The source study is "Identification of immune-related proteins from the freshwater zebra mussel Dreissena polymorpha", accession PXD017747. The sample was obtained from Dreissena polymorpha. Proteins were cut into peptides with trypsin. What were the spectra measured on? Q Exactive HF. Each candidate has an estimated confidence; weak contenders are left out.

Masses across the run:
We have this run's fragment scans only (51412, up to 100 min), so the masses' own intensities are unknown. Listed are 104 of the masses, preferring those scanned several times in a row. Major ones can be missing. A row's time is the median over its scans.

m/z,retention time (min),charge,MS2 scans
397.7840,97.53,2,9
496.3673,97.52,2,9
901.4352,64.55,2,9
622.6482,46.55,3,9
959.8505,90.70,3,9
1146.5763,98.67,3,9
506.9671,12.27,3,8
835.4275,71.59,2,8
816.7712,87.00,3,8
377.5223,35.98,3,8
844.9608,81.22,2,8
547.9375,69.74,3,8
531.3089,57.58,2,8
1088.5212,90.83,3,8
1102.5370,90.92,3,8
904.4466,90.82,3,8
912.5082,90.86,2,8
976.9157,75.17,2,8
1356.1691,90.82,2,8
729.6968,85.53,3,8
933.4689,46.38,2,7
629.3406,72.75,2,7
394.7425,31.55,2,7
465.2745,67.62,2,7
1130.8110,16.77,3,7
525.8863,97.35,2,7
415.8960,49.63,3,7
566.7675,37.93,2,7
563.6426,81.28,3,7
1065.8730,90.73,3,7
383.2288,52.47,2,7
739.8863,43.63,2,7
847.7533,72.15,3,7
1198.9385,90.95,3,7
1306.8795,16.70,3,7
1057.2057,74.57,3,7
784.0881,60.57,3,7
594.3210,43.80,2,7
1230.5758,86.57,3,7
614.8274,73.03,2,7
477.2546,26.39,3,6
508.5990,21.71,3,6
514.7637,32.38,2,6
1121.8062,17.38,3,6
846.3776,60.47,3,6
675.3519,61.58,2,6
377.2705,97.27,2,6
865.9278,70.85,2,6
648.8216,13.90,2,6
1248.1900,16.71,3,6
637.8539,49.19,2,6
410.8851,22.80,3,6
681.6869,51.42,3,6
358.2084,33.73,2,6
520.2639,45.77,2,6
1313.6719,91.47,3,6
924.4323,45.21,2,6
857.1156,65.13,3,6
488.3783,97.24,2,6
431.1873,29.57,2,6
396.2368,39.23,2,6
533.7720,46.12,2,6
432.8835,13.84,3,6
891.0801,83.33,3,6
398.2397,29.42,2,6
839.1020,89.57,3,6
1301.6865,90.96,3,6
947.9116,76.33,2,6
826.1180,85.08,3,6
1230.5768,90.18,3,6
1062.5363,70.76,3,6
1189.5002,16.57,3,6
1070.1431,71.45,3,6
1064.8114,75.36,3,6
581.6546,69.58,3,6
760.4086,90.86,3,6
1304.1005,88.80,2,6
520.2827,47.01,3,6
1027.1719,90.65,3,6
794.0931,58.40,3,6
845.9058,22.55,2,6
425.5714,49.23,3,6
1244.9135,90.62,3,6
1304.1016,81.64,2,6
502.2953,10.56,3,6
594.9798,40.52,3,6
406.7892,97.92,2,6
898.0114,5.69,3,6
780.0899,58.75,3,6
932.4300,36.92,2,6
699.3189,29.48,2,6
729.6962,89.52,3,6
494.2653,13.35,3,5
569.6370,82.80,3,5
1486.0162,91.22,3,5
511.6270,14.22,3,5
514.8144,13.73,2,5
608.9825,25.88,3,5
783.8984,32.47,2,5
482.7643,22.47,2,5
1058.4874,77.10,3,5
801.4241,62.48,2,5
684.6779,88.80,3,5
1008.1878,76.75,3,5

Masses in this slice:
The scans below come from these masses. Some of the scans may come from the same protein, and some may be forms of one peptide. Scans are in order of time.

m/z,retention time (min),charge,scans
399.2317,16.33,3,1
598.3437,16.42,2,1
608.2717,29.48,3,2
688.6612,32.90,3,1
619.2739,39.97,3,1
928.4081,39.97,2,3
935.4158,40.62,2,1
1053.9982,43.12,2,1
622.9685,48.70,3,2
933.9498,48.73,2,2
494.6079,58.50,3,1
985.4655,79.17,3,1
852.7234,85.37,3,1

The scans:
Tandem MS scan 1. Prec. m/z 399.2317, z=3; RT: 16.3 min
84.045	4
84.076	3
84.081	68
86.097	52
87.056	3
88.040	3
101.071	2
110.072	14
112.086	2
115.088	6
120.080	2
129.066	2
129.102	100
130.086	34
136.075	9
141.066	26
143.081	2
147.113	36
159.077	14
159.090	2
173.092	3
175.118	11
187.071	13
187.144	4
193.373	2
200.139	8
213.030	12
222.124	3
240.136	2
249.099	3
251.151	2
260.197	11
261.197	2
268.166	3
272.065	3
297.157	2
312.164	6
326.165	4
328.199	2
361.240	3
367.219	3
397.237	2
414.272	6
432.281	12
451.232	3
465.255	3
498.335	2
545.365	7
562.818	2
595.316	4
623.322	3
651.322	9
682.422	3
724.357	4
Assignments:
  147.113 y1 +K
  260.197 y2 +L
  361.240 y3 +T
  432.281 y4 +A
  545.365 y5 +I
  682.422 y6 +H
  562.818 y10 2+
  187.071 b2 +AD
  651.322 b6
  326.165 b6 2+
  129.102 y1-H2O
  130.086 y1-NH3
  414.272 y4-H2O
  397.237 y7-NH3 2+
  159.077 a2
  623.322 a6
  173.092 int. AT
  200.139 int. AK
  251.151 int. HI
  328.199 int. AKQ
  465.255 int. AKQH
  84.045 immonium Q-NH3
  84.081 immonium K-NH3
  86.097 immonium L/I
  88.040 immonium D
  101.071 immonium Q
  110.072 immonium H
Best candidate: ADAKQHIATLK 99%

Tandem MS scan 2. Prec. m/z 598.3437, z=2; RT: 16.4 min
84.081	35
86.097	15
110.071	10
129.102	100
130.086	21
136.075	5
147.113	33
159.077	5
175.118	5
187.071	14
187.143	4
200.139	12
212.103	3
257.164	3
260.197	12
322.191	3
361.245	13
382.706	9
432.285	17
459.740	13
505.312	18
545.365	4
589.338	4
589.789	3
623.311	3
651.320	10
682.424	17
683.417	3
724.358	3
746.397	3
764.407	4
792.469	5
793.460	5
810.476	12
Same neutral mass as scan 1, in a different charge state and at about the same time. Recurring here: scan 1's b2, b6, y1, y2, y3, y4, y5 and y6.
Assignments:
  147.113 y1 +K
  260.197 y2 +L
  361.245 y3 +T
  432.285 y4 +A
  545.365 y5 +I
  682.424 y6 +H
  810.476 y7 +Q
  505.312 y9 2+ +AK
  187.071 b2 +AD
  651.320 b6
  764.407 b7 +I
  382.706 b7 2+
  129.102 y1-H2O
  130.086 y1-NH3
  792.469 y7-H2O
  793.460 y7-NH3
  746.397 b7-H2O
  459.740 b9-H2O 2+
  159.077 a2
  589.338 prec-H2O 2+
  200.139 int. AK
  84.081 immonium K-NH3
  86.097 immonium L/I
  110.071 immonium H
Best candidate: ADAKQHIATLK 99%

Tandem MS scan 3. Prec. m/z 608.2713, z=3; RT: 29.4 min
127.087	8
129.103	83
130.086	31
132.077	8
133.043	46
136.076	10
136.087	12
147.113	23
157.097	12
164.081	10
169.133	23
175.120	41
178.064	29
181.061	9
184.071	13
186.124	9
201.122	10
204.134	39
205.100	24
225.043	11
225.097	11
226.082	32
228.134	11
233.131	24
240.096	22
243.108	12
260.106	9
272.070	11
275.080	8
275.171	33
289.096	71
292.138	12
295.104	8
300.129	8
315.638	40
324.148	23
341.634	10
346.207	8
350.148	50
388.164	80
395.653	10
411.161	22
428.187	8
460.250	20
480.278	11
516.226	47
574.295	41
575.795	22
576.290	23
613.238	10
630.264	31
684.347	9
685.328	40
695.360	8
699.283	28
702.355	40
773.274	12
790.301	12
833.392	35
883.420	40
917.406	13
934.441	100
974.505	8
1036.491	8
Assignments:
  147.113 y1 +K
  204.134 y2 +G
  275.171 y3 +A
  346.207 y4 +A
  460.250 y5 +N
  574.295 y6 +N
  702.355 y7 +Q
  833.392 y8 +M
  934.441 y9 +T
  289.096 b2 +C[Carbamidomethyl]Q
  388.164 b3 +V
  516.226 b4 +Q
  630.264 b5 +N
  790.301 b6 +C[Carbamidomethyl]
  129.103 y1-H2O
  130.086 y1-NH3
  186.124 y2-H2O
  685.328 y7-NH3
  917.406 y9-NH3
  272.070 b2-NH3
  613.238 b5-NH3
  773.274 b6-NH3
  133.043 a1
  201.122 int. VT
  228.134 int. QV
  243.108 int. QN
  260.106 int. C[Carbamidomethyl]V
  275.080 int. NC[Carbamidomethyl]
  300.129 int. NNA
  428.187 int. QNNA
Best candidate: C[Carbamidomethyl]QVQNC[Carbamidomethyl]VTMQNNAAGK 99%

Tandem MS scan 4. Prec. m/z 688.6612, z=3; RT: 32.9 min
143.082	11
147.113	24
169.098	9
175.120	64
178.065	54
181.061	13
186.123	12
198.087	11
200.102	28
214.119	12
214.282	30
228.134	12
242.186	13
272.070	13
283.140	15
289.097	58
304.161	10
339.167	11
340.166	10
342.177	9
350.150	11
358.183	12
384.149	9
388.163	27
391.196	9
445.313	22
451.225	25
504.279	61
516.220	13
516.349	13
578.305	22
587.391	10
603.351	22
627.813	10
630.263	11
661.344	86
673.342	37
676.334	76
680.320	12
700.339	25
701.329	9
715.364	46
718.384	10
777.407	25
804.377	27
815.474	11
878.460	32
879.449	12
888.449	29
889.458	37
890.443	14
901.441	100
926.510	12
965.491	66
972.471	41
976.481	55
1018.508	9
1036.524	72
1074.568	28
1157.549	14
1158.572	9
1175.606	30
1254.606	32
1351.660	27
Against scan 3, the neutral mass is about 241.17 Da heavier. Shared peaks include that scan's b2, b3, b4, b5 and y1. Shifted by that mass: that scan's y2 to 445.313 (y4 here), y3 to 516.349 (y5 here), y4 to 587.391 (y6 here), y6 to 815.474 (y8 here), y8 to 1074.568 (y10 here).
Assignments:
  147.113 y1 +K
  445.313 y4 +GKL
  516.349 y5 +A
  587.391 y6 +A
  815.474 y8 +NN
  1074.568 y10 +MQ
  1175.606 y11 +T
  888.449 y16 2+
  289.097 b2 +C[Carbamidomethyl]Q
  388.163 b3 +V
  516.220 b4 +Q
  630.263 b5 +N
  242.186 y2-H2O
  926.510 y9-NH3
  879.449 y16-H2O 2+
  272.070 b2-NH3
Best candidate: C[Carbamidomethyl]QVQNC[Carbamidomethyl]VTMQNNAAGKLK 90%

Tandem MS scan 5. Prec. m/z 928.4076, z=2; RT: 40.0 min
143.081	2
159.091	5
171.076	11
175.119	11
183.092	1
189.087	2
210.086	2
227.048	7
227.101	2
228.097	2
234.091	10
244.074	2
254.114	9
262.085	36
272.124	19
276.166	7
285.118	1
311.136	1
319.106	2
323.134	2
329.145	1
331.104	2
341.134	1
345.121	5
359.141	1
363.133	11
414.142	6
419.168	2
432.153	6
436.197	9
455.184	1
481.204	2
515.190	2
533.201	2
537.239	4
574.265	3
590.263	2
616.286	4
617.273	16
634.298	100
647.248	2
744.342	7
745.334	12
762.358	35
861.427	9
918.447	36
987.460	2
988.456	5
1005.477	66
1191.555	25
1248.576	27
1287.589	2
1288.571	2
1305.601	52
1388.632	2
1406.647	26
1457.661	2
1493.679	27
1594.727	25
Assignments:
  175.119 y1 +R
  276.166 y2 +T
  436.197 y3 +C[Carbamidomethyl]
  537.239 y4 +T
  634.298 y5 +P
  762.358 y6 +Q
  861.427 y7 +V
  918.447 y8 +G
  1005.477 y9 +S
  1191.555 y10 +W
  1248.576 y11 +G
  1305.601 y12 +G
  1406.647 y13 +T
  1493.679 y14 +S
  1594.727 y15 +T
  262.085 b2 +TC[Carbamidomethyl]
  363.133 b3 +T
  419.168 y3-NH3
  616.286 y5-H2O
  617.273 y5-NH3
  744.342 y6-H2O
  745.334 y6-NH3
  987.460 y9-H2O
  988.456 y9-NH3
  1287.589 y12-H2O
  1288.571 y12-NH3
  1388.632 y13-H2O
  244.074 b2-H2O
  345.121 b3-H2O
  432.153 b4-H2O
  533.201 b5-H2O
  647.248 b7-H2O
  234.091 a2
  171.076 int. TS-H2O
  189.087 int. TS
  359.141 int. PTC[Carbamidomethyl]
  159.091 immonium W
Best candidate: TC[Carbamidomethyl]TSTGGWSGVQPTC[Carbamidomethyl]TR 99%

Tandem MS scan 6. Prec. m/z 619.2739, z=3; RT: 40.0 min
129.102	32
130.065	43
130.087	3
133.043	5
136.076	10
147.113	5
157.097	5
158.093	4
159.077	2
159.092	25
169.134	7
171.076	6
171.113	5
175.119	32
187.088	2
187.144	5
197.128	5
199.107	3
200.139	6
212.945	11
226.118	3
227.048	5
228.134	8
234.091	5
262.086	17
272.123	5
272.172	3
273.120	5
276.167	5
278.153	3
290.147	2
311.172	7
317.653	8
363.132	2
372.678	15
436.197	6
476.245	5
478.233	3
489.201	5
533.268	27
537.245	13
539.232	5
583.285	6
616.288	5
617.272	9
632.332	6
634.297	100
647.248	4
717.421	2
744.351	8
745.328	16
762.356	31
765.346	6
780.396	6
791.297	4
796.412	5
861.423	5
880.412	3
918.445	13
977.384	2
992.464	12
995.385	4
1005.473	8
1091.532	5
The same neutral mass as scan 5, at another charge and at about the same time. Recurring here: that scan's y2, y3, y4, y5, y6, y7, y8 and y9.
Assignments:
  175.119 y1 +R
  276.167 y2 +T
  436.197 y3 +C[Carbamidomethyl]
  537.245 y4 +T
  634.297 y5 +P
  317.653 y5 2+
  762.356 y6 +Q
  861.423 y7 +V
  918.445 y8 +G
  1005.473 y9 +S
  262.086 b2 +TC[Carbamidomethyl]
  363.132 b3 +T
  995.385 b10
  158.093 y1-NH3
  616.288 y5-H2O
  617.272 y5-NH3
  744.351 y6-H2O
  745.328 y6-NH3
  372.678 y6-H2O 2+
  647.248 b7-H2O
  977.384 b10-H2O
  234.091 a2
  129.102 int. GV-CO
  157.097 int. GV
  159.077 int. TG
  171.113 int. PT-CO
  199.107 int. PT
  200.139 int. VQ-CO
  226.118 int. QP
  228.134 int. VQ
  133.043 immonium C(cam)
  159.092 immonium W
Best candidate: TC[Carbamidomethyl]TSTGGWSGVQPTC[Carbamidomethyl]TR 99%

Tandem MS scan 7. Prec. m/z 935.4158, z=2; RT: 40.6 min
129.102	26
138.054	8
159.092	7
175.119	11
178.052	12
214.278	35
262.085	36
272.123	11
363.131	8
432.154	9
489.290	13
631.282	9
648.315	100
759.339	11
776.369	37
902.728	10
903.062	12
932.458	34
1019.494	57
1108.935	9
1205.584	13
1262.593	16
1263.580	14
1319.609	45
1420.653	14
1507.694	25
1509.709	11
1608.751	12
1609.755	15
Against scan 5, the neutral mass is about 14.02 Da heavier. Recurring here: scan 5's b2, b3 and y1. Moved by the same mass: scan 5's y5 to 648.315, y6 to 776.369, y8 to 932.458, y9 to 1019.494, y10 to 1205.584.
Assignments:
  175.119 y1 +R
  648.315 y5
  776.369 y6 +Q
  932.458 y8 +GV
  1019.494 y9 +S
  1205.584 y10 +W
  1262.593 y11 +G
  1319.609 y12 +G
  1420.653 y13 +T
  1507.694 y14 +S
  1608.751 y15 +T
  262.085 b2 +TC[Carbamidomethyl]
  363.131 b3 +T
  631.282 y5-NH3
  759.339 y6-NH3
  432.154 b4-H2O
  159.092 immonium W
  1609.755 y15 isotope
Best candidate: TC[Carbamidomethyl]TSTGGWSGVQPTC[Propionamide]TR 70%

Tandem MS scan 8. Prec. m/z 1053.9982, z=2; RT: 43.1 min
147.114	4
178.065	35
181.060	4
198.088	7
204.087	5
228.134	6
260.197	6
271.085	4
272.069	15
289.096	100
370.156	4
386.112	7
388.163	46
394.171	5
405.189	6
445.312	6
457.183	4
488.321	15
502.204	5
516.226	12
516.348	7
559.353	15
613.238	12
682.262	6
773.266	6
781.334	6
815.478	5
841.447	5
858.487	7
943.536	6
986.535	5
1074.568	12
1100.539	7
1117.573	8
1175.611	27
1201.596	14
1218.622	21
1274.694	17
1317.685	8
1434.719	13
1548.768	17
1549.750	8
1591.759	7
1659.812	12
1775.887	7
Against scan 4, the neutral mass is about 43.02 Da heavier. Recurring here: scan 4's b2, b3, b4 and y1. Shifted by that mass: that scan's y4 to 488.321, y8 to 858.487, y10 to 1117.573, y11 to 1218.622.
Assignments:
  147.114 y1 +K
  260.197 y2 +L
  488.321 y4 +GK[Carbamyl]
  559.353 y5 +A
  858.487 y8 +NNA
  986.535 y9 +Q
  1117.573 y10 +M
  1218.622 y11 +T
  1317.685 y12 +V
  1591.759 y14 +NC[Carbamidomethyl]
  289.096 b2 +C[Carbamidomethyl]Q
  388.163 b3 +V
  516.226 b4 +Q
  841.447 y8-NH3
  1100.539 y10-NH3
  1201.596 y11-NH3
  271.085 b2-H2O
  272.069 b2-NH3
  370.156 b3-H2O
  613.238 b5-NH3
  773.266 b6-NH3
  228.134 int. QV
  502.204 int. VQNC[Carbamidomethyl]
Best candidate: C[Carbamidomethyl]QVQNC[Carbamidomethyl]VTMQNNAAGK[Carbamyl]LK 85%

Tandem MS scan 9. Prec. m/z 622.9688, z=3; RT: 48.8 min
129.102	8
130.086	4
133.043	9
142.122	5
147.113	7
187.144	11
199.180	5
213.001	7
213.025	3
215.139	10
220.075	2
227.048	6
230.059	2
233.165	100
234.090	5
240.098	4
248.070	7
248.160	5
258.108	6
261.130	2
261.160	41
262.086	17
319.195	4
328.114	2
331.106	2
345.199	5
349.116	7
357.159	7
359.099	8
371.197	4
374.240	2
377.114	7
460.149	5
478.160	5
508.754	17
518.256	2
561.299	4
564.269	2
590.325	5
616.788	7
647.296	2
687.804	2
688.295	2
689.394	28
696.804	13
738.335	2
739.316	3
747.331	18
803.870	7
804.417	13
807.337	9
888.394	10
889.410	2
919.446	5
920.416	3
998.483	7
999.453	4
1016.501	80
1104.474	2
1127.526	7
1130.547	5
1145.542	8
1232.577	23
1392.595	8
Assignments:
  147.113 y1 +K
  248.160 y2 +T
  319.195 y3 +A
  590.325 y5 +RD
  689.394 y6 +V
  345.199 y6 2+
  804.417 y7 +D
  919.446 y8 +D
  1016.501 y9 +P
  508.754 y9 2+
  1145.542 y10 +E
  1232.577 y11 +S
  616.788 y11 2+
  1392.595 y12 +C[Carbamidomethyl]
  696.804 y12 2+
  747.331 y13 2+ +T
  803.870 y14 2+ +I
  261.160 b2 +FI
  374.240 b3 +I
  129.102 y1-H2O
  130.086 y1-NH3
  998.483 y9-H2O
  1127.526 y10-H2O
  564.269 y10-H2O 2+
  687.804 y12-H2O 2+
  688.295 y12-NH3 2+
  738.335 y13-H2O 2+
  233.165 a2
  187.144 int. IT-CO
  215.139 int. IT
  220.075 int. C[Carbamidomethyl]S-CO
  230.059 int. C[Carbamidomethyl]S-H2O
  234.090 int. TC[Carbamidomethyl]-CO
  248.070 int. C[Carbamidomethyl]S
  262.086 int. TC[Carbamidomethyl]
  328.114 int. PDD
  331.106 int. TC[Carbamidomethyl]S-H2O
  349.116 int. TC[Carbamidomethyl]S
  359.099 int. C[Carbamidomethyl]SE-H2O
  377.114 int. C[Carbamidomethyl]SE
  478.160 int. TC[Carbamidomethyl]SE
  133.043 immonium C(cam)
Best candidate: FIITC[Carbamidomethyl]SEPDDVRDATK 99%

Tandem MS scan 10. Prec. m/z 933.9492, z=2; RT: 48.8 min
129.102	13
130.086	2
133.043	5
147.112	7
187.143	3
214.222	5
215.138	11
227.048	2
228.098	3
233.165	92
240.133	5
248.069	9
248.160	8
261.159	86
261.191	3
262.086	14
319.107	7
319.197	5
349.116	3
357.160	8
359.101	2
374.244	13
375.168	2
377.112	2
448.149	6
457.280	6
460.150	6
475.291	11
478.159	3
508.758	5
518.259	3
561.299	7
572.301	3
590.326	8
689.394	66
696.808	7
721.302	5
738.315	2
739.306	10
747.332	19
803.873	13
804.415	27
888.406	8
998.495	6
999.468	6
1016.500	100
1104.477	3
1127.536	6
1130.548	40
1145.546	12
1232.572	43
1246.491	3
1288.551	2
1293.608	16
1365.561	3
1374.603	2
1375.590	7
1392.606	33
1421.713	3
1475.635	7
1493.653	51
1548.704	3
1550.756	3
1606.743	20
Same neutral mass as scan 9, in a different charge state and at about the same time. Recurring here: that scan's y9, y9 2+, y10, y11, y12, y12 2+, y13 2+ and y14 2+.
Assignments:
  147.112 y1 +K
  248.160 y2 +T
  319.197 y3 +A
  590.326 y5 +RD
  689.394 y6 +V
  804.415 y7 +D
  1016.500 y9 +PD
  508.758 y9 2+
  1145.546 y10 +E
  1232.572 y11 +S
  1392.606 y12 +C[Carbamidomethyl]
  696.808 y12 2+
  1493.653 y13 +T
  747.332 y13 2+
  1606.743 y14 +I
  803.873 y14 2+
  261.159 b2 +FI
  374.244 b3 +I
  475.291 b4 +T
  1548.704 b13
  129.102 y1-H2O
  130.086 y1-NH3
  998.495 y9-H2O
  999.468 y9-NH3
  1127.536 y10-H2O
  1374.603 y12-H2O
  1375.590 y12-NH3
  1475.635 y13-H2O
  457.280 b4-H2O
  233.165 a2
  187.143 int. IT-CO
  215.138 int. IT
  248.069 int. C[Carbamidomethyl]S
  262.086 int. TC[Carbamidomethyl]
  349.116 int. TC[Carbamidomethyl]S
  357.160 int. ITC[Carbamidomethyl]-H2O
  359.101 int. C[Carbamidomethyl]SE-H2O
  375.168 int. ITC[Carbamidomethyl]
  377.112 int. C[Carbamidomethyl]SE
  478.159 int. TC[Carbamidomethyl]SE
  133.043 immonium C(cam)
Best candidate: FIITC[Carbamidomethyl]SEPDDVRDATK 99%

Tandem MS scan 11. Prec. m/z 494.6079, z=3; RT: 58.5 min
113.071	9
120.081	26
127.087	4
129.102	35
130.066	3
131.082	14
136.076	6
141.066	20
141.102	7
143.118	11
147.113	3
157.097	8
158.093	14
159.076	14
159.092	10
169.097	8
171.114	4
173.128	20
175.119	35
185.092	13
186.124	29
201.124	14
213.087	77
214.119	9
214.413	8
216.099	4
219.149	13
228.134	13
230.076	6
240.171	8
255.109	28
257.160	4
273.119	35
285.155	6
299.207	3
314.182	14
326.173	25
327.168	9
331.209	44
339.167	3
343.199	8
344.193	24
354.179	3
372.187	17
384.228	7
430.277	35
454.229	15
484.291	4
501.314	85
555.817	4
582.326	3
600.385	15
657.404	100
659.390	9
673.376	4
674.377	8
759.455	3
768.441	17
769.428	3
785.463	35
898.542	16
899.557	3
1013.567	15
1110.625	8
Assignments:
  175.119 y1 +R
  331.209 y3 +GV
  430.277 y4 +V
  501.314 y5 +A
  600.385 y6 +V
  657.404 y7 +G
  785.463 y8 +Q
  898.542 y9 +I
  1013.567 y10 +D
  1110.625 y11 +P
  555.817 y11 2+
  159.076 b2 +GT
  273.119 b3 +N
  372.187 b4 +V
  158.093 y1-NH3
  257.160 y2-NH3
  314.182 y3-NH3
  484.291 y5-NH3
  768.441 y8-NH3
  141.066 b2-H2O
  255.109 b3-H2O
  354.179 b4-H2O
  131.082 a2
  344.193 a4
  129.102 int. GV-CO
  143.118 int. VA-CO
  157.097 int. GV
  171.114 int. VA
  185.092 int. PD-CO
  186.124 int. NV-CO
  213.087 int. PD
  214.119 int. NV
  216.099 int. TN
  228.134 int. GVA
  285.155 int. QGV
  326.173 int. PDI
  454.229 int. PDIQ
Best candidate: GTNVPDIQGVAVGVR 99%

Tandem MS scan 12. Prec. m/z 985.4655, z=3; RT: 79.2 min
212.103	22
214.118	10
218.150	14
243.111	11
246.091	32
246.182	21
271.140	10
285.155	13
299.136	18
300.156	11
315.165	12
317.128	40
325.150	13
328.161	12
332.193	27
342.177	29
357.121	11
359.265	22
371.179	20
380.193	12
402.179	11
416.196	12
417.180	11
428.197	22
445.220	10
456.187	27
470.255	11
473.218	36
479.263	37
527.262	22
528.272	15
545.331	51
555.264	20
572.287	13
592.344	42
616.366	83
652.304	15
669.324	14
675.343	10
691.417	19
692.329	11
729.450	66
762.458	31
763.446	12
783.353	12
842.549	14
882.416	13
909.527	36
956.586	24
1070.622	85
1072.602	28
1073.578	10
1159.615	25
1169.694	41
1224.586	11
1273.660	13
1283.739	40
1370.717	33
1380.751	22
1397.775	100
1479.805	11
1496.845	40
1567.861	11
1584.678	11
Assignments:
  218.150 y2 +AK
  332.193 y3 +N
  479.263 y4 +F
  592.344 y5 +L
  691.417 y6 +V
  762.458 y7 +A
  909.527 y8 +F
  1072.602 y9 +Y
  1159.615 y10 +S
  1273.660 y11 +N
  1370.717 y12 +P
  214.118 b2 +VN
  271.140 b3 +G
  528.272 b5 +KE
  675.343 b6 +F
  1584.678 b14
  315.165 y3-NH3
  380.193 b7-NH3 2+
  299.136 int. PNS
Best candidate: VNGKEFTFTNC[Carbamidomethyl]DGNPNSYFAVLFNAK 99%
Likely co-fragmented peptide: GVMNAVNNVNNIIAGELVK/2 at m/z 985.03, with y2 246.182, y3 359.265, b4 402.179, b5 473.218, y5 545.331, b6 572.287, y6 616.366, y7 729.450, y10 1070.622, y11 1169.694, y12 1283.739, y13 1397.775, y14 1496.845

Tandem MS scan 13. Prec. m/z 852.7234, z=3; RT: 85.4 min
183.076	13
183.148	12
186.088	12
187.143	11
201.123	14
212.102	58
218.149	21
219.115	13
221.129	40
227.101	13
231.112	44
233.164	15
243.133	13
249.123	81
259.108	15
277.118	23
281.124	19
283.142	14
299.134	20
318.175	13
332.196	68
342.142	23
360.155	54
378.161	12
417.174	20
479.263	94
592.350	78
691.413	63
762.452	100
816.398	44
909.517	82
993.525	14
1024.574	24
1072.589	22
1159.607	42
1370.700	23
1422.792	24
Against scan 12, the neutral mass is about 398.23 Da lighter. Recurring here: scan 12's y4, y5, y6, y7, y8, y9, y10 and y12. Moved by the same mass: scan 12's b6 to 277.118 (b2 here).
Assignments:
  218.149 y2 +AK
  332.196 y3 +N
  479.263 y4 +F
  592.350 y5 +L
  691.413 y6 +V
  762.452 y7 +A
  909.517 y8 +F
  1072.589 y9 +Y
  1159.607 y10 +S
  1370.700 y12 +PN
  277.118 b2 +EF
  378.161 b3 +T
  201.123 y2-NH3
  259.108 b2-H2O
  360.155 b3-H2O
  249.123 a2
  186.088 int. NA
  212.102 int. NP
  281.124 int. PNS-H2O
  299.134 int. PNS
Best candidate: EFTFTNC[Carbamidomethyl]DGNPNSYFAVLFNAK 99%

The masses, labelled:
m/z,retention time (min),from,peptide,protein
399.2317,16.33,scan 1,ADAKQHIATLK,Sushi domain-containing protein (A0A9D4LH93)
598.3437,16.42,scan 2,ADAKQHIATLK,Sushi domain-containing protein (A0A9D4LH93)
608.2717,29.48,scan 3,C[Carbamidomethyl]QVQNC[Carbamidomethyl]VTMQNNAAGK,Sushi domain-containing protein (A0A9D4LH93)
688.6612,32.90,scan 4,C[Carbamidomethyl]QVQNC[Carbamidomethyl]VTMQNNAAGKLK,Sushi domain-containing protein (A0A9D4LH93)
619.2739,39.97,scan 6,TC[Carbamidomethyl]TSTGGWSGVQPTC[Carbamidomethyl]TR,Sushi domain-containing protein (A0A9D4LH93)
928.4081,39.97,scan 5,TC[Carbamidomethyl]TSTGGWSGVQPTC[Carbamidomethyl]TR,Sushi domain-containing protein (A0A9D4LH93)
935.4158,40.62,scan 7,TC[Carbamidomethyl]TSTGGWSGVQPTC[Propionamide]TR (uncertain),"Sushi domain-containing protein (A0A9D4LH93), if the peptide is right"
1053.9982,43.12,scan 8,C[Carbamidomethyl]QVQNC[Carbamidomethyl]VTMQNNAAGK[Carbamyl]LK,Sushi domain-containing protein (A0A9D4LH93)
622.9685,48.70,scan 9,FIITC[Carbamidomethyl]SEPDDVRDATK,Sushi domain-containing protein (A0A9D4LH93)
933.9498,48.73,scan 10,FIITC[Carbamidomethyl]SEPDDVRDATK,Sushi domain-containing protein (A0A9D4LH93)
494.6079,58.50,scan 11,GTNVPDIQGVAVGVR,Sushi domain-containing protein (A0A9D4LH93)
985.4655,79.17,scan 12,VNGKEFTFTNC[Carbamidomethyl]DGNPNSYFAVLFNAK,Sushi domain-containing protein (A0A9D4LH93)
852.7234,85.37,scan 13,EFTFTNC[Carbamidomethyl]DGNPNSYFAVLFNAK,Sushi domain-containing protein (A0A9D4LH93)

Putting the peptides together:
- Scans 1, 2, 3, 4, 5, 6, 8, 9, 10, 11, 12 and 13: 8 peptides of Sushi domain-containing protein (DPMN_100300, A0A9D4LH93). These scans cover residues 92-102, 232-246, 305-322, 441-466, 534-549 and 577-593 of its 611 residues. Scan 7 may belong here too.